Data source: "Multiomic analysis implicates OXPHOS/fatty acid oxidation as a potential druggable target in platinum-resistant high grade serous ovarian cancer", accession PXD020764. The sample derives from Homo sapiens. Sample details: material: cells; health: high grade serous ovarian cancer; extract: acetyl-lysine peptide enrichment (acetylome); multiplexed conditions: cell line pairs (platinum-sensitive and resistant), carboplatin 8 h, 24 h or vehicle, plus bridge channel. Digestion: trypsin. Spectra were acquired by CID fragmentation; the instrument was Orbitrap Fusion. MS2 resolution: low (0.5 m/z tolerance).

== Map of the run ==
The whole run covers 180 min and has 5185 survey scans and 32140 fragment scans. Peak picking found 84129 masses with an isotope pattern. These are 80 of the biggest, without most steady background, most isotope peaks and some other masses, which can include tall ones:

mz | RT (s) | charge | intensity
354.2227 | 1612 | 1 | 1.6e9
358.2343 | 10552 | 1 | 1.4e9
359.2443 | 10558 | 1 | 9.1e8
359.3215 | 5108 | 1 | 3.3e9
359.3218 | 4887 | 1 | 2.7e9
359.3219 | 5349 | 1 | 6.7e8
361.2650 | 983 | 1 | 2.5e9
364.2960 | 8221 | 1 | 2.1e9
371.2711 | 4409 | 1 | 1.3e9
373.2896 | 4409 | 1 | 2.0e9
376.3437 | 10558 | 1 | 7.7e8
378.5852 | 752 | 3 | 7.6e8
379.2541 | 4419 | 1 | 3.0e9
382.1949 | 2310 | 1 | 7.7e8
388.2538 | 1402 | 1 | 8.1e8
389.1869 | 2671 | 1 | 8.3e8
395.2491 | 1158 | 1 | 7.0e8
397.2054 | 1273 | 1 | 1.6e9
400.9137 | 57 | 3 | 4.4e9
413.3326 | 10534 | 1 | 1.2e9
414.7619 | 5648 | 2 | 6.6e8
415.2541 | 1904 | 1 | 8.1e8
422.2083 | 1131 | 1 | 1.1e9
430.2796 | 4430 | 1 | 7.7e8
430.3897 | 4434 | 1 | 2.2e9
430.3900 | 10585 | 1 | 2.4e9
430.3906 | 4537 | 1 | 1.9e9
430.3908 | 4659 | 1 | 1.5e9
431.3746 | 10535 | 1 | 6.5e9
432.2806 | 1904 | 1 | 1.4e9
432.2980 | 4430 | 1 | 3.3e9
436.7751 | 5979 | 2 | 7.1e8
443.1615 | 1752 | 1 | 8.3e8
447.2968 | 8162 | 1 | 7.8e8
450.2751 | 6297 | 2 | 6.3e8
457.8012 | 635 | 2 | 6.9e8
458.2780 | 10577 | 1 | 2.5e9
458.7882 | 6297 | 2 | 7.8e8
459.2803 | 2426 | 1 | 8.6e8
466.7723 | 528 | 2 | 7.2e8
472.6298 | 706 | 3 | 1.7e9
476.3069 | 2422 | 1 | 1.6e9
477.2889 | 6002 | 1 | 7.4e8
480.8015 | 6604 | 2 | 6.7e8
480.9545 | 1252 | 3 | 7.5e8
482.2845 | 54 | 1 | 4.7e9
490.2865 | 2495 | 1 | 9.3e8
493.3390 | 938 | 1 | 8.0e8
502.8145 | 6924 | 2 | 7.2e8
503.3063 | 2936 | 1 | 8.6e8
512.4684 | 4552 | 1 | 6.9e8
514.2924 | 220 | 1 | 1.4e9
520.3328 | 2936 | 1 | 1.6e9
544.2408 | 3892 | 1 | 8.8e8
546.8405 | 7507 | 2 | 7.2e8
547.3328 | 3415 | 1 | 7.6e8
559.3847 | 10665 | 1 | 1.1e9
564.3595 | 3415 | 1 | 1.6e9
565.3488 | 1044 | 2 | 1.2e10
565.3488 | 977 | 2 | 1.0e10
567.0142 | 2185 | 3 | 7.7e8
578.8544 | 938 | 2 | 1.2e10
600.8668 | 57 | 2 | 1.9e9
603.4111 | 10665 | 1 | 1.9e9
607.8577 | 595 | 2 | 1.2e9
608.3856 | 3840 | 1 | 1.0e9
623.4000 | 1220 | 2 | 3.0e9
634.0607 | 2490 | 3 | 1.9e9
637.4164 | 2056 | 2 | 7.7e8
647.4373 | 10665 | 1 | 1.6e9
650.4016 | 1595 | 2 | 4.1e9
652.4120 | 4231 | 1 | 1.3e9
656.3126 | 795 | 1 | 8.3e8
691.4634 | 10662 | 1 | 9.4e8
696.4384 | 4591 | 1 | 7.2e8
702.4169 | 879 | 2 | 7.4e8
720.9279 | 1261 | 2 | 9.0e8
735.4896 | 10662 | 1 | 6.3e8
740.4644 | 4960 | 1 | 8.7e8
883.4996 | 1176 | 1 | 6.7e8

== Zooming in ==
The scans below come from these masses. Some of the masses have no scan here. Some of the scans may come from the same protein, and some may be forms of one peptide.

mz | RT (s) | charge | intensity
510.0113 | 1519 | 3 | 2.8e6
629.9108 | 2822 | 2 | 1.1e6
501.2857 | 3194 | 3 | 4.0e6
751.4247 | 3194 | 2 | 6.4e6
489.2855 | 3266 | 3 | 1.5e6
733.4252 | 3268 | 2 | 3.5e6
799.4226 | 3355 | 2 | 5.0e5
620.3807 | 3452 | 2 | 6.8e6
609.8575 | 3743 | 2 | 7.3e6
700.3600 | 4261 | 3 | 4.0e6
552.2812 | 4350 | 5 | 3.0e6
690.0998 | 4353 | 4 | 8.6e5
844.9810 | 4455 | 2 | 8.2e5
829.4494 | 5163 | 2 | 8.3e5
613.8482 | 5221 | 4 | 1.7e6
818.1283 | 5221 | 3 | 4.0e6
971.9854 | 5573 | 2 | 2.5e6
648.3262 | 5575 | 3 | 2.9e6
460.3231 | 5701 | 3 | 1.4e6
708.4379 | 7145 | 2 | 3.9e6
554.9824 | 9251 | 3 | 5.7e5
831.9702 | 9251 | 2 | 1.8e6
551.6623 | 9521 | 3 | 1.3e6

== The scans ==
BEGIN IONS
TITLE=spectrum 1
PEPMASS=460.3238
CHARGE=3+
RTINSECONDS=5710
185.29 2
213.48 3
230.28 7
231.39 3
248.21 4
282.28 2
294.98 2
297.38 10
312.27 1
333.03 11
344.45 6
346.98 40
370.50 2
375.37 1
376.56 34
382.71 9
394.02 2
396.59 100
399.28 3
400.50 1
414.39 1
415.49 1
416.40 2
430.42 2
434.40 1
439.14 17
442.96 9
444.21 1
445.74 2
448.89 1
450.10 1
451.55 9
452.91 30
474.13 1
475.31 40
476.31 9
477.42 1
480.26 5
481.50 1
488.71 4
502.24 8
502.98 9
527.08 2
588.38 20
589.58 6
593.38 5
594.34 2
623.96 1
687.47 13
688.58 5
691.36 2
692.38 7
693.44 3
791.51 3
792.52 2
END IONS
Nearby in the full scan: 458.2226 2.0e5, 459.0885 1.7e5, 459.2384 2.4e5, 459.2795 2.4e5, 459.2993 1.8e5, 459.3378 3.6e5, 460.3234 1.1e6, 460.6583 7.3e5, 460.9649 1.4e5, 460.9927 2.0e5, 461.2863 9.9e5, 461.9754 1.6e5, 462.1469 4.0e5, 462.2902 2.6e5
Fragment ions: 475.31 (y2 +VK(+229.16)) | 588.38 (y3 +L) | 687.47 (y4 +V) | 344.45 (y4 2+) | 480.26 (b2 +(+229.16)-IH) | 593.38 (b3 +L) | 297.38 (b3 2+) | 692.38 (b4 +V) | 346.98 (b4 2+) | 791.51 (b5 +V) | 396.59 (b5 2+) | 452.91 (b6 2+ +L) | 502.24 (b7 2+ +V) | 476.31 (y2 isotope) | 589.58 (y3 isotope) | 594.34 (b3 isotope) | 688.58 (y4 isotope) | 693.44 (b4 isotope) | 792.52 (b5 isotope)
Call: (+229.16)-IHLVVLVK(+229.16)
Chance of being right: 99%
Runners-up: none close
Protein: Coxsackievirus and adenovirus receptor (CXADR, P78310)

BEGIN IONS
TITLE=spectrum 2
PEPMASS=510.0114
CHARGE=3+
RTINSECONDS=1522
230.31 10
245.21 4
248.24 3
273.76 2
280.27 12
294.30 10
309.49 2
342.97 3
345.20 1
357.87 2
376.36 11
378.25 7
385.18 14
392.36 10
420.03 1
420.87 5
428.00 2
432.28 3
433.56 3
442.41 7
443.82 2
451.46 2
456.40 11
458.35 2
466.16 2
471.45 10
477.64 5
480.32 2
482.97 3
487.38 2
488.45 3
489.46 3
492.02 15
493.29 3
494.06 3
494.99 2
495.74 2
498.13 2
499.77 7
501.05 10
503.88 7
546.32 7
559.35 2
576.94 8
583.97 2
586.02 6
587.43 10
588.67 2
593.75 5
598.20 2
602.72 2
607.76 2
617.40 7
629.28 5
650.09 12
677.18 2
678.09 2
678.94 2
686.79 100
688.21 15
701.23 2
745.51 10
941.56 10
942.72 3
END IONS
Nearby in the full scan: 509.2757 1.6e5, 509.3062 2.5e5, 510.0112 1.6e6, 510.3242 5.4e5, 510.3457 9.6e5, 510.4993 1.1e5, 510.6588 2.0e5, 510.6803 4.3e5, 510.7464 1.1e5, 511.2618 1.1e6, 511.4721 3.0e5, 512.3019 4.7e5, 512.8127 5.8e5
Fragment ions: 376.36 (y1 +K(+229.16)) | 546.32 (y2 +K(+42.01)) | 617.40 (y3 +A) | 230.31 (y4 3+ +A) | 745.51 (y5 +G) | 941.56 (y7 +PV) | 471.45 (y7 2+) | 587.43 (b1 +(+229.16)-K(+229.16)) | 294.30 (b1 2+) | 392.36 (b3 2+ +PV) | 420.87 (b4 2+ +G) | 456.40 (b5 2+ +A) | 492.02 (b6 2+ +A) | 576.94 (b7 2+ +K(+42.01)) | 385.18 (b7 3+) | 942.72 (y7 isotope)
Call: (+229.16)-K(+229.16)PVGAAK(+42.01)K(+229.16)
Chance of being right: 99%
Runners-up: none close
Protein: Histone H1.2 (H1-2, P16403)

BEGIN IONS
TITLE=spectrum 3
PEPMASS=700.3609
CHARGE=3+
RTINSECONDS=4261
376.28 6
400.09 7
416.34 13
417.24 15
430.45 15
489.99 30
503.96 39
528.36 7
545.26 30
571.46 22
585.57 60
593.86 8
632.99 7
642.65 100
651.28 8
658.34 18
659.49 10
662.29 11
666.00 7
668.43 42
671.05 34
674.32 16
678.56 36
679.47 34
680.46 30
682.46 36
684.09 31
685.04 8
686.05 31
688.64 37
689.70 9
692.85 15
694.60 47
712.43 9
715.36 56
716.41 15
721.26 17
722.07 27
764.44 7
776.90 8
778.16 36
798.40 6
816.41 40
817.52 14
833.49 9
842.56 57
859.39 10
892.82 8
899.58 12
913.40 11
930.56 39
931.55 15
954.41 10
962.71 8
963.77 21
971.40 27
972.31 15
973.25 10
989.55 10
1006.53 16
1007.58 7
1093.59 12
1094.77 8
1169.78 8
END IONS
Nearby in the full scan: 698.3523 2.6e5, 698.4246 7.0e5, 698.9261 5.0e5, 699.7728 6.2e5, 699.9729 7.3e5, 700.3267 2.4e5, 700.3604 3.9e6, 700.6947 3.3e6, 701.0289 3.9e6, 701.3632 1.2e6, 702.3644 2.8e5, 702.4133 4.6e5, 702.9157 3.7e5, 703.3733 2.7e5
Fragment ions: 417.24 (y3 +NQR) | 545.26 (y4 +Q) | 658.34 (y5 +L) | 715.36 (y6 +G) | 816.41 (y7 +T) | 930.56 (y8 +N) | 1093.59 (y9 +Y) | 859.39 (b4) | 430.45 (b4 2+) | 1006.53 (b5 +F) | 503.96 (b5 2+) | 1169.78 (b6 +Y) | 585.57 (b6 2+) | 642.65 (b7 2+ +N) | 692.85 (b8 2+ +T) | 721.26 (b9 2+ +G) | 778.16 (b10 2+ +L) | 528.36 (y4-NH3) | 798.40 (y7-H2O) | 913.40 (y8-NH3) | 989.55 (b5-NH3) | 712.43 (b9-H2O 2+) | 668.43 (a3) | 694.60 (prec-H2O 3+) | 659.49 (y5 isotope) | 716.41 (y6 isotope) | 817.52 (y7 isotope) | 931.55 (y8 isotope) | 1007.58 (b5 isotope) | 1094.77 (y9 isotope)
Call: (+229.16)-RYFYFYNTGLQNQR
Chance of being right: 99%
Runners-up: none close
Protein: Prolyl endopeptidase (PREP, P48147)

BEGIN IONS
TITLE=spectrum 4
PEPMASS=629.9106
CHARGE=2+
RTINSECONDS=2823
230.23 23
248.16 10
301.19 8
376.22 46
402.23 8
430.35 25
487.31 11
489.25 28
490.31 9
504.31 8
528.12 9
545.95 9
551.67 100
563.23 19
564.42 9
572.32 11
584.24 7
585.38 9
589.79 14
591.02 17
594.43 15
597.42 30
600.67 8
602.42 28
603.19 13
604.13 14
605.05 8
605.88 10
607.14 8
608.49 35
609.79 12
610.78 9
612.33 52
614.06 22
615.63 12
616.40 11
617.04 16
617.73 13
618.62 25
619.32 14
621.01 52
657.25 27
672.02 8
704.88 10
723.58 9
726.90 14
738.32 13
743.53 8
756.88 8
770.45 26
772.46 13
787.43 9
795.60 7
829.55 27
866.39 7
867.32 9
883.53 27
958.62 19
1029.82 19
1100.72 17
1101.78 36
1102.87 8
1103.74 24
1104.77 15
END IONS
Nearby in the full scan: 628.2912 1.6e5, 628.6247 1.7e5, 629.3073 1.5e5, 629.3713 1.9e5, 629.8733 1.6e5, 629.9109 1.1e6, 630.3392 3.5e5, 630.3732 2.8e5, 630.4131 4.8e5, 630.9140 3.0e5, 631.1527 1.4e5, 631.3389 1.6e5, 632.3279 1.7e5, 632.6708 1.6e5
Fragment ions: 376.22 (y1 +K(+229.16)) | 489.25 (y2 +I) | 602.42 (y3 +I) | 772.46 (y4 +K(+42.01)) | 829.55 (y5 +G) | 958.62 (y6 +E) | 301.19 (b1 +(+229.16)-A) | 430.35 (b2 +E) | 487.31 (b3 +G) | 657.25 (b4 +K(+42.01)) | 770.45 (b5 +I) | 883.53 (b6 +I) | 585.38 (y3-NH3) | 866.39 (b6-NH3) | 402.23 (a2) | 621.01 (prec-H2O 2+) | 490.31 (y2 isotope)
Call: (+229.16)-AEGK(+42.01)IIK(+229.16)
Chance of being right: 99%
Runners-up: none close
Protein: Probable ATP-dependent RNA helicase DDX46 (DDX46, Q7L014)

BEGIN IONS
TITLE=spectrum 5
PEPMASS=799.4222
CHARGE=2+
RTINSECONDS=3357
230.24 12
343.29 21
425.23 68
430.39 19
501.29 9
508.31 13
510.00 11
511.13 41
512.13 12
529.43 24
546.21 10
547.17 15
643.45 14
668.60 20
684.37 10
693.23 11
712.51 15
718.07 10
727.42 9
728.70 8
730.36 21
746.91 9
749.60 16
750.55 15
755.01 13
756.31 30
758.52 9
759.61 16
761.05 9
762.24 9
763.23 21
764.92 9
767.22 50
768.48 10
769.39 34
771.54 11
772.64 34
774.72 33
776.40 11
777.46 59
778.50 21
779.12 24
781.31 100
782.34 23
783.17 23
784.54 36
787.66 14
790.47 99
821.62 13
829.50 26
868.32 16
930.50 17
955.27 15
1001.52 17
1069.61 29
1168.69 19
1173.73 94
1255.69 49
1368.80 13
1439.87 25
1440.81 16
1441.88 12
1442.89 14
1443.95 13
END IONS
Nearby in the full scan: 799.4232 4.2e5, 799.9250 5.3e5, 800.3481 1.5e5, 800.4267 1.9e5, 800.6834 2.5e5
Fragment ions: -
Call: none found

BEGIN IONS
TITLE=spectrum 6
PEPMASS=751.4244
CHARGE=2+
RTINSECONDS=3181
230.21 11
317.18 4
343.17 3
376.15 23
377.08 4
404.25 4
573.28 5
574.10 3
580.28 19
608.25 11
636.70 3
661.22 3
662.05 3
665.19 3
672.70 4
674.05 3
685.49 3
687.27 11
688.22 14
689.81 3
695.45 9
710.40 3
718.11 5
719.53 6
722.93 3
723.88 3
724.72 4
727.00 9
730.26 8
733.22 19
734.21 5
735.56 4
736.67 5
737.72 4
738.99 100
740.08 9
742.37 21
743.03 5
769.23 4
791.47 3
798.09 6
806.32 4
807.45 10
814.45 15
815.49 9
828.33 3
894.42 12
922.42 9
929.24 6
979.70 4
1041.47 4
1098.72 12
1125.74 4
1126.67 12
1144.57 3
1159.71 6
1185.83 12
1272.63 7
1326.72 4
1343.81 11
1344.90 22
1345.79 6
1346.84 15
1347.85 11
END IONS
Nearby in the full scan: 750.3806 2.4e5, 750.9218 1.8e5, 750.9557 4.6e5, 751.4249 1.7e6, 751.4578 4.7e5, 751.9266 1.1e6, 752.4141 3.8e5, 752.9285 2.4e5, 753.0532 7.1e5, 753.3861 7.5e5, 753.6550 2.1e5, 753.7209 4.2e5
Fragment ions: 580.28 (y3 +GFK(+229.16)) | 807.45 (y5 +GK(+42.01)) | 894.42 (y6 +S) | 1041.47 (y7 +F) | 1098.72 (y8 +G) | 1185.83 (y9 +S) | 317.18 (b1 +(+229.16)-S) | 608.25 (b4 +SGF) | 695.45 (b5 +S) | 922.42 (b7 +GK(+42.01)) | 1126.67 (b9 +GF) | 376.15 (y1 or a2) | 742.37 (prec-H2O 2+)
Call: (+229.16)-SSGFSGK(+42.01)GFK(+229.16)
Chance of being right: 99%
Runners-up: none close
Protein: Probable ATP-dependent RNA helicase DDX46 (DDX46, Q7L014)

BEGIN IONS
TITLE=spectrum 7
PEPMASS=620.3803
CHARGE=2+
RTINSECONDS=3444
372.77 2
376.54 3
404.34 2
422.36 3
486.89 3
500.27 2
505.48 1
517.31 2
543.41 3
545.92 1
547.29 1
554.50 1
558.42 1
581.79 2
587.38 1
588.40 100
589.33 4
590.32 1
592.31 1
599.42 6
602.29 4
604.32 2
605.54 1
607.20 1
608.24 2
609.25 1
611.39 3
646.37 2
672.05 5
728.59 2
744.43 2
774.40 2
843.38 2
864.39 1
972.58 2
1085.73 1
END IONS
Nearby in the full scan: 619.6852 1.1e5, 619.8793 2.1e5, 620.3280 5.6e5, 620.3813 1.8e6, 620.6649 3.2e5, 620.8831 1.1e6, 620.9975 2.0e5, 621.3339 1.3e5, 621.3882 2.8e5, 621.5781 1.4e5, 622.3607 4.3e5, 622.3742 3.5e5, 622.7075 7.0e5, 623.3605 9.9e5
Fragment ions: -
Call: unknown

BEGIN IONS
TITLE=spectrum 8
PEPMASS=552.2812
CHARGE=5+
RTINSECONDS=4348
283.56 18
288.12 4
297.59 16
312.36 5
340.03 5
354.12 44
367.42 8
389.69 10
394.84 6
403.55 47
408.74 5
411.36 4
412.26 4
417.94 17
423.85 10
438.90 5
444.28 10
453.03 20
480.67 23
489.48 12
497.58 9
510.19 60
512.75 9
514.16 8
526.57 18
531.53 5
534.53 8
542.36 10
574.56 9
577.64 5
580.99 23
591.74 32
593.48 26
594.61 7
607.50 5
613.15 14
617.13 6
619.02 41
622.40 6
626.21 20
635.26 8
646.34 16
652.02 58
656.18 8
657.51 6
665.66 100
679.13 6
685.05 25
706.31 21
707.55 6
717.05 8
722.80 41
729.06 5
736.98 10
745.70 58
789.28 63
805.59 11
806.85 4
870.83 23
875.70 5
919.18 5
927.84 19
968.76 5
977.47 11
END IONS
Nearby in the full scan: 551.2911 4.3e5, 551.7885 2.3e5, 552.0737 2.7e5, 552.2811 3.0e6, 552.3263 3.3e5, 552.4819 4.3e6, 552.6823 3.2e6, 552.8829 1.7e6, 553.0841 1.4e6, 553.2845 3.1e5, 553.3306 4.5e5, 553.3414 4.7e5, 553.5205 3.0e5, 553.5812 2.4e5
Fragment ions: 312.36 (y2 +HR) | 411.36 (y3 +V) | 574.56 (y4 +Y) | 665.66 (y10 2+) | 745.70 (y11 2+ +C(+57.02)) | 497.58 (y11 3+) | 789.28 (y12 2+ +S) | 526.57 (y12 3+) | 870.83 (y13 2+ +Y) | 580.99 (y13 3+) | 927.84 (y14 2+ +N) | 619.02 (y14 3+) | 652.02 (y15 3+ +V) | 367.42 (b1 +(+229.16)-H) | 593.48 (b3 +LI) | 297.59 (b3 2+) | 354.12 (b4 2+ +L) | 805.59 (b5 +V) | 403.55 (b5 2+) | 453.03 (b6 2+ +V) | 510.19 (b7 2+ +N) | 591.74 (b8 2+ +Y) | 635.26 (b9 2+ +S) | 594.61 (b3 isotope)
Call: (+229.16)-HLILVVNYSC(+57.02)PNHYEDYVHR
Chance of being right: 99%
Runners-up: none close
Protein: Probable ATP-dependent RNA helicase DDX46 (DDX46, Q7L014)

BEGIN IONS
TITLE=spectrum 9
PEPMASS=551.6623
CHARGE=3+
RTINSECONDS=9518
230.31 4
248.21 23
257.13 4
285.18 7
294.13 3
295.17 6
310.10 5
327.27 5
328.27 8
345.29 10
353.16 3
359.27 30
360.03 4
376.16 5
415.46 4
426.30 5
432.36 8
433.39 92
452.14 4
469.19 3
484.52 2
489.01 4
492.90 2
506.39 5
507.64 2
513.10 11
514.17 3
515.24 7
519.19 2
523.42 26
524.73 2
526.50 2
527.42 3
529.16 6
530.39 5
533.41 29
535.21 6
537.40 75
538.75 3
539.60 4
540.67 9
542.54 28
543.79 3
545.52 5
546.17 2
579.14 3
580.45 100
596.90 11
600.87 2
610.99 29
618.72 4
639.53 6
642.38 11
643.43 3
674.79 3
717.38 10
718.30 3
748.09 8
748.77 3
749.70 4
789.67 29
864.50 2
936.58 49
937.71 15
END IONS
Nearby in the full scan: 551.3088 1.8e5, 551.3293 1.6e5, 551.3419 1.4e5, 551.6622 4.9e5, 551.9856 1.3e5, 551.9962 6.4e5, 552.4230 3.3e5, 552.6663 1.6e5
Fragment ions: 376.16 (y1 +K(+229.16)) | 433.39 (y2 +G) | 580.45 (y3 +F) | 717.38 (y4 +H) | 864.50 (y5 +F) | 506.39 (y6 2+ +F) | 642.38 (b3 +(+229.16)-WLL) | 789.67 (b4 +F) | 936.58 (b5 +F) | 537.40 (b6 2+ +H) | 610.99 (b7 2+ +F) | 639.53 (b8 2+ +G) | 359.27 (y4 2+ or y1-NH3) | 643.43 (b3 isotope) | 718.30 (y4 isotope) | 937.71 (b5 isotope)
Call: (+229.16)-WLLFFHFGK(+229.16)
Chance of being right: 99%
Runners-up: none close
Protein: DnaJ homolog subfamily C member 10 (DNAJC10, Q8IXB1)

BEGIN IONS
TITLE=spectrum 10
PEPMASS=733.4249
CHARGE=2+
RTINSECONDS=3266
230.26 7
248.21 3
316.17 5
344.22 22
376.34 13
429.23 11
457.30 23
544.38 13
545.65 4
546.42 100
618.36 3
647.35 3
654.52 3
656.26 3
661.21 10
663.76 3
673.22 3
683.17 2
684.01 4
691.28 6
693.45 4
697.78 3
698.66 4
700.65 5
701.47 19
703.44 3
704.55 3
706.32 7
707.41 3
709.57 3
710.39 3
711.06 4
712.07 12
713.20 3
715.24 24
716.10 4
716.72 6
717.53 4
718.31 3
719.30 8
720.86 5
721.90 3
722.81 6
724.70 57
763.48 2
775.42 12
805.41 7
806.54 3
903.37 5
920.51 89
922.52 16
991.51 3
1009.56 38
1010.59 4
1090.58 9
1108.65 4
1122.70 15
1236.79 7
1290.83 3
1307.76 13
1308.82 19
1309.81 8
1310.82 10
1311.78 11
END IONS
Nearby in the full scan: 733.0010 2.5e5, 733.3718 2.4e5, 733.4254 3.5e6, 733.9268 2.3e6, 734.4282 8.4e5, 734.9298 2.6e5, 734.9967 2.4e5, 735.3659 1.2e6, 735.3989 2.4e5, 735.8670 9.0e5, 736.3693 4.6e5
Fragment ions: 376.34 (y1 +K(+229.16)) | 546.42 (y2 +K(+42.01)) | 775.42 (y4 +ND) | 922.52 (y5 +F) | 1009.56 (y6 +S) | 1122.70 (y7 +I) | 344.22 (b1 +(+229.16)-N) | 457.30 (b2 +I) | 544.38 (b3 +S) | 691.28 (b4 +F) | 805.41 (b5 +N) | 920.51 (b6 +D) | 1090.58 (b7 +K(+42.01)) | 991.51 (y6-H2O) | 903.37 (b6-NH3) | 316.17 (a1) | 429.23 (a2) | 724.70 (prec-H2O 2+) | 806.54 (b5 isotope) | 1010.59 (y6 isotope)
Call: (+229.16)-NISFNDK(+42.01)K(+229.16)
Chance of being right: 99%
Runners-up: none close
Protein: Moesin (MSN, P26038) (or a close relative)

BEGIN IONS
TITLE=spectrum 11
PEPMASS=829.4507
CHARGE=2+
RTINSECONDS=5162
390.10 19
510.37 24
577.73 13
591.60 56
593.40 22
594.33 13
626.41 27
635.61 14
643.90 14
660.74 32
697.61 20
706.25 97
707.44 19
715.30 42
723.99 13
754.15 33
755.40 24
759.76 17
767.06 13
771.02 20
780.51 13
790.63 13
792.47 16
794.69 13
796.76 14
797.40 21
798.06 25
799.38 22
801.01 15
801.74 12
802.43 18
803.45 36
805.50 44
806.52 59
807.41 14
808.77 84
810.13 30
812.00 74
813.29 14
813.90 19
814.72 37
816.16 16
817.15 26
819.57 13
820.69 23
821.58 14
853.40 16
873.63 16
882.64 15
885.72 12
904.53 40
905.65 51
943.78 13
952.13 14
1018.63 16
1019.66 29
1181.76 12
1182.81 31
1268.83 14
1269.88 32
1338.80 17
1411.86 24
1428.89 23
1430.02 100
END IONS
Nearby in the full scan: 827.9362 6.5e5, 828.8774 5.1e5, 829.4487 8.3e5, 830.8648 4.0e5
Relative to scan 8, this peptide measures about 1099.48 Da lighter. The peaks in common include that scan's b3, b5 and b8 2+.
Fragment ions: 390.10 (y3 +C(+57.02)PN) | 754.15 (y6 +NYS) | 853.40 (y7 +V) | 952.13 (y8 +V) | 593.40 (b3 +(+229.16)-HLI) | 706.25 (b4 +L) | 805.50 (b5 +V) | 904.53 (b6 +V) | 1018.63 (b7 +N) | 1181.76 (b8 +Y) | 591.60 (b8 2+) | 1268.83 (b9 +S) | 1428.89 (b10 +C(+57.02)) | 820.69 (prec-H2O 2+) | 707.44 (b4 isotope)
Call: (+229.16)-HLILVVNYSC(+57.02)PN
Chance of being right: 99%
Runners-up: none close
Protein: Probable ATP-dependent RNA helicase DDX46 (DDX46, Q7L014)

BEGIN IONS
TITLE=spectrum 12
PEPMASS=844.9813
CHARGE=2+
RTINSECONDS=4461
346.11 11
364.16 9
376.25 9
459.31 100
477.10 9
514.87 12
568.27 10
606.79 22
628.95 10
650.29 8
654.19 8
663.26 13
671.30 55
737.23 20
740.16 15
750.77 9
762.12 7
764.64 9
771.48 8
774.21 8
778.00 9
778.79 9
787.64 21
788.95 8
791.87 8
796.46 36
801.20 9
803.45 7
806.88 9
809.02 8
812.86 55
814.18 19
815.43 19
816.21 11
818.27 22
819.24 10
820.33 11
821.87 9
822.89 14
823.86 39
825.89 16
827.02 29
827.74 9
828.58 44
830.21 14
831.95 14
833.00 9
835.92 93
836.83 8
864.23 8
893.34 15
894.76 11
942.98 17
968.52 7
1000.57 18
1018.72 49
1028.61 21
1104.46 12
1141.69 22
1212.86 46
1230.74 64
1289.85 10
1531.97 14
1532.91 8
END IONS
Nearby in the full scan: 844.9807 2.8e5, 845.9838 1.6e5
Fragment ions: 796.46 (y6) | 968.52 (y8 +GD) | 650.29 (b4) | 893.34 (b7 +AGD) | 1289.85 (b10 +K(+42.01)LL) | 346.11 (a2) | 835.92 (prec-H2O 2+)
Call: (+229.16)-SGYLAGDK(+42.01)LLPQR
Chance of being right: 90%
Runners-up: none close
Protein: Moesin (MSN, P26038)

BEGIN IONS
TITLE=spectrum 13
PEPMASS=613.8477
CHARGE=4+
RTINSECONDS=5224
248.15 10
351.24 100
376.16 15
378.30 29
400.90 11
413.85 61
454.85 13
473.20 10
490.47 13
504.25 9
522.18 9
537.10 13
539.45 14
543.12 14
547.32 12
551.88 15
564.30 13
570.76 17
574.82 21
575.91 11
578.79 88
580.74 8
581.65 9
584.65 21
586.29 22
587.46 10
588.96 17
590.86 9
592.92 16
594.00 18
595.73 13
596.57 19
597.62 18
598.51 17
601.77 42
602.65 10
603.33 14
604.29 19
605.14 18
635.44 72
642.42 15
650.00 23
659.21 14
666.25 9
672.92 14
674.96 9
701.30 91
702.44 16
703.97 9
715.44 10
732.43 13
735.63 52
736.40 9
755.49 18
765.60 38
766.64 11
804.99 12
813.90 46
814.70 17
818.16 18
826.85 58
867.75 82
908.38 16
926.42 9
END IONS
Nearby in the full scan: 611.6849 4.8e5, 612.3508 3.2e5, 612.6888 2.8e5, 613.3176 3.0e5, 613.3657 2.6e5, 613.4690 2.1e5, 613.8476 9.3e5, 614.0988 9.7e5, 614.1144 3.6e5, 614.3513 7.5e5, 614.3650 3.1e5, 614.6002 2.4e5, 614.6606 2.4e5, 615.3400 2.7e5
Fragment ions: 376.16 (y1 +K(+229.16)) | 490.47 (y2 +N) | 604.29 (y3 +N) | 701.30 (y4 +P) | 351.24 (y4 2+) | 765.60 (y12 2+) | 813.90 (y13 2+ +P) | 642.42 (b3 +(+229.16)-EK(+42.01)L) | 755.49 (b4 +I) | 378.30 (b4 2+) | 413.85 (b5 2+ +A) | 547.32 (b8 2+ +PVA) | 826.85 (b13 2+) | 586.29 (y3-H2O) | 587.46 (y3-H2O isotope) | 702.44 (y4 isotope)
Call: (+229.16)-EK(+42.01)LIAPVAEEEATVPNNK(+229.16)
Chance of being right: 99%
Runners-up: none close
Protein: L-lactate dehydrogenase B chain (LDHB, P07195)

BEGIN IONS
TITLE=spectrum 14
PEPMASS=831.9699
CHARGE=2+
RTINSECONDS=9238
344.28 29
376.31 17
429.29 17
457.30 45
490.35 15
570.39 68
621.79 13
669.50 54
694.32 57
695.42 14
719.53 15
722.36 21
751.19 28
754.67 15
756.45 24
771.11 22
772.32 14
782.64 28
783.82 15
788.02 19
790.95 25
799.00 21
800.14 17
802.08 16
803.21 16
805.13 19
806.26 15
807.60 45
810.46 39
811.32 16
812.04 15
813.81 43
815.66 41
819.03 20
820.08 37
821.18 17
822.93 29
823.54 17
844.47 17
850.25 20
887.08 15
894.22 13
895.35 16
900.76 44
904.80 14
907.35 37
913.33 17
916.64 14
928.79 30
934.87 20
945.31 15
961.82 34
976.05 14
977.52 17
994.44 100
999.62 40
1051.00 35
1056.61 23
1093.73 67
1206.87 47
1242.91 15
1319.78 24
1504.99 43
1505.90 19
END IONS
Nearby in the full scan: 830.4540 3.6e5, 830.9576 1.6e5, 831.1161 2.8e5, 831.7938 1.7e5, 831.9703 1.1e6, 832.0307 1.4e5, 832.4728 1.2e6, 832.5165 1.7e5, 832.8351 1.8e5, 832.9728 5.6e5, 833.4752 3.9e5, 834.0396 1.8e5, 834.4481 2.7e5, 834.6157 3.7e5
Fragment ions: 907.35 (y7) | 994.44 (y8 +S) | 1093.73 (y9 +V) | 1206.87 (y10 +L) | 1319.78 (y11 +L) | 344.28 (b1 +(+229.16)-N) | 457.30 (b2 +L) | 570.39 (b3 +L) | 669.50 (b4 +V) | 756.45 (b5 +S) | 999.62 (b7 +GW) | 977.52 (y8-NH3) | 429.29 (a2) | 822.93 (prec-H2O 2+)
Call: (+229.16)-NLLVSGWWGFVR
Chance of being right: 98%
Runners-up: none close
Protein: Delta(14)-sterol reductase LBR (LBR, Q14739)

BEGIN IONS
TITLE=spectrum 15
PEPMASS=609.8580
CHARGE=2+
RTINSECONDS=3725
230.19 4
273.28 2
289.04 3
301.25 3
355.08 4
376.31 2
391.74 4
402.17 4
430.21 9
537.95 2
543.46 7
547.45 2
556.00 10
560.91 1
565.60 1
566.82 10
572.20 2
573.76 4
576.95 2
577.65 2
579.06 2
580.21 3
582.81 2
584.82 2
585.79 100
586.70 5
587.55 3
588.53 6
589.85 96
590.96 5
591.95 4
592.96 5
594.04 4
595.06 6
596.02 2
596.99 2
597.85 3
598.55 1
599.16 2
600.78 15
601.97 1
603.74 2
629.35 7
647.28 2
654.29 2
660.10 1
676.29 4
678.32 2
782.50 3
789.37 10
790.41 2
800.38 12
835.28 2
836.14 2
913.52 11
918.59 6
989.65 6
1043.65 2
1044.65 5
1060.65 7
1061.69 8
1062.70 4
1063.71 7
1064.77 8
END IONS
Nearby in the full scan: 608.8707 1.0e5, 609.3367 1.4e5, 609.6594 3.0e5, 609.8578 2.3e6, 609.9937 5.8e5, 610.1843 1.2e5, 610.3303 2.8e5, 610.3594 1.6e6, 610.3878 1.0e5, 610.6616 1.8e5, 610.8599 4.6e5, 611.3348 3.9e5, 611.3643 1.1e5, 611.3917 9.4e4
Fragment ions: 676.29 (y5) | 789.37 (y6 +I) | 918.59 (y7 +E) | 301.25 (b1 +(+229.16)-A) | 430.21 (b2 +E) | 543.46 (b3 +I) | 800.38 (b5 +SK(+42.01)) | 913.52 (b6 +I) | 1044.65 (b7 +M) | 289.04 (y2-NH3) | 782.50 (b5-H2O) | 600.78 (prec-H2O 2+) | 790.41 (y6 isotope)
Call: (+229.16)-AEISK(+42.01)IMR
Chance of being right: 99%
Runners-up: none close
Protein: OCIA domain-containing protein 2 (OCIAD2, Q56VL3)

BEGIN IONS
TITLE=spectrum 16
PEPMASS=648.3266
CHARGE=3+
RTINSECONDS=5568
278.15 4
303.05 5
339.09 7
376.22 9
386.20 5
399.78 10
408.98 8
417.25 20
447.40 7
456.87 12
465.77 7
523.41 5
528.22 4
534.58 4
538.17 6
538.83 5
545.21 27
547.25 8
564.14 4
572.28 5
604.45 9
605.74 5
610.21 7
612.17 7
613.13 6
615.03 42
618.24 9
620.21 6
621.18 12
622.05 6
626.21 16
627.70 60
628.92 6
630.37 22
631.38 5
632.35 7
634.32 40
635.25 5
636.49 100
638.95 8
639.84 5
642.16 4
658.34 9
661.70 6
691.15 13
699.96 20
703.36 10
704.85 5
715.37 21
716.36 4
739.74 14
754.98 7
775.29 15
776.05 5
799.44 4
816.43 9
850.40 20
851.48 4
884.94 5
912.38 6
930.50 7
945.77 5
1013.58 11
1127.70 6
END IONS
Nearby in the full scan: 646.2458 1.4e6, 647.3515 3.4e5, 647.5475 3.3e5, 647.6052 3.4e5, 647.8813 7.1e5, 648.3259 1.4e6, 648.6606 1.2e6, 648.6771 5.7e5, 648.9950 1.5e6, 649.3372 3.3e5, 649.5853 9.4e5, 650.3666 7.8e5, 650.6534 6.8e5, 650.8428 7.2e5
Relative to scan 3, this peptide measures about 156.10 Da lighter. Shared peaks include that scan's y3, y4, y5, y6, y7 and y8. Moved by the same mass, divided by the ion's charge: that scan's b4 to 703.36 (b3 here), b5 to 850.40 (b4 here), b6 to 1013.58 (b5 here), b8 2+ to 615.03 (b7 2+ here), b10 2+ to 699.96 (b9 2+ here).
Fragment ions: 417.25 (y3 +NQR) | 545.21 (y4 +Q) | 658.34 (y5 +L) | 715.37 (y6 +G) | 816.43 (y7 +T) | 408.98 (y7 2+) | 930.50 (y8 +N) | 465.77 (y8 2+) | 547.25 (y9 2+ +Y) | 621.18 (y10 2+ +F) | 703.36 (b3 +(+229.16)-YFY) | 850.40 (b4 +F) | 1013.58 (b5 +Y) | 615.03 (b7 2+ +NT) | 699.96 (b9 2+ +GL) | 884.94 (b12 2+ +QNQ) | 528.22 (y4-NH3) | 799.44 (y7-NH3) | 399.78 (y7-H2O 2+) | 456.87 (y8-H2O 2+) | 605.74 (b7-H2O 2+) | 634.32 (b8-H2O 2+) | 716.36 (y6 isotope) | 851.48 (b4 isotope)
Call: (+229.16)-YFYFYNTGLQNQR
Chance of being right: 99%
Runners-up: none close
Protein: Prolyl endopeptidase (PREP, P48147)

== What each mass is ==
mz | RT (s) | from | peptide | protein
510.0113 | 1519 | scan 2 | (+229.16)-K(+229.16)PVGAAK(+42.01)K(+229.16) | H1-2
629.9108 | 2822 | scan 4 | (+229.16)-AEGK(+42.01)IIK(+229.16) | DDX46
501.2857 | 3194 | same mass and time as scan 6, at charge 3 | (+229.16)-SSGFSGK(+42.01)GFK(+229.16) | DDX46
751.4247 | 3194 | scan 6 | (+229.16)-SSGFSGK(+42.01)GFK(+229.16) | DDX46
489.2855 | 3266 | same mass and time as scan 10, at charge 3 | (+229.16)-NISFNDK(+42.01)K(+229.16) | MSN (or a close relative)
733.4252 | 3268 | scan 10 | (+229.16)-NISFNDK(+42.01)K(+229.16) | MSN (or a close relative)
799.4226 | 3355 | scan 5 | unknown | -
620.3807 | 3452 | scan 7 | unknown | -
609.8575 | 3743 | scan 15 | (+229.16)-AEISK(+42.01)IMR | OCIAD2
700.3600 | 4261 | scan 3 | (+229.16)-RYFYFYNTGLQNQR | PREP
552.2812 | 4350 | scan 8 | (+229.16)-HLILVVNYSC(+57.02)PNHYEDYVHR | DDX46
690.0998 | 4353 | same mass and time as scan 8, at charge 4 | (+229.16)-HLILVVNYSC(+57.02)PNHYEDYVHR | DDX46
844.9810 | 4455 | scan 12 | (+229.16)-SGYLAGDK(+42.01)LLPQR | MSN
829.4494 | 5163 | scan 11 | (+229.16)-HLILVVNYSC(+57.02)PN | DDX46
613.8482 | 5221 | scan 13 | (+229.16)-EK(+42.01)LIAPVAEEEATVPNNK(+229.16) | LDHB
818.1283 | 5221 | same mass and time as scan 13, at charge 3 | (+229.16)-EK(+42.01)LIAPVAEEEATVPNNK(+229.16) | LDHB
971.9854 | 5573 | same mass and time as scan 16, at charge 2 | (+229.16)-YFYFYNTGLQNQR | PREP
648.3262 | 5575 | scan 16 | (+229.16)-YFYFYNTGLQNQR | PREP
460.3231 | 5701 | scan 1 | (+229.16)-IHLVVLVK(+229.16) | CXADR
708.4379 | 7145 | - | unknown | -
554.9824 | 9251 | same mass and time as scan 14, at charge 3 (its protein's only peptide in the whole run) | (+229.16)-NLLVSGWWGFVR | LBR (rests on one peptide)
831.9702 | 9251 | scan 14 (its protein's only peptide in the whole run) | (+229.16)-NLLVSGWWGFVR | LBR (rests on one peptide)
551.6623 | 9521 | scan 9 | (+229.16)-WLLFFHFGK(+229.16) | DNAJC10

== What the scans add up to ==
- Scans 3 and 16: 2 peptides of Prolyl endopeptidase (PREP, P48147). These scans cover residues 85-98 of its 710 residues.
- Scans 4, 6, 8 and 11: 4 peptides of Probable ATP-dependent RNA helicase DDX46 (DDX46, Q7L014). These scans cover residues 687-706, 762-768 and 770-779 of its 1031 residues.
- Scans 10 and 12: 2 peptides of Moesin (MSN, P26038). These scans cover residues 144-156 and 247-254 of its 577 residues. 1 of the peptides could also come from a close relative.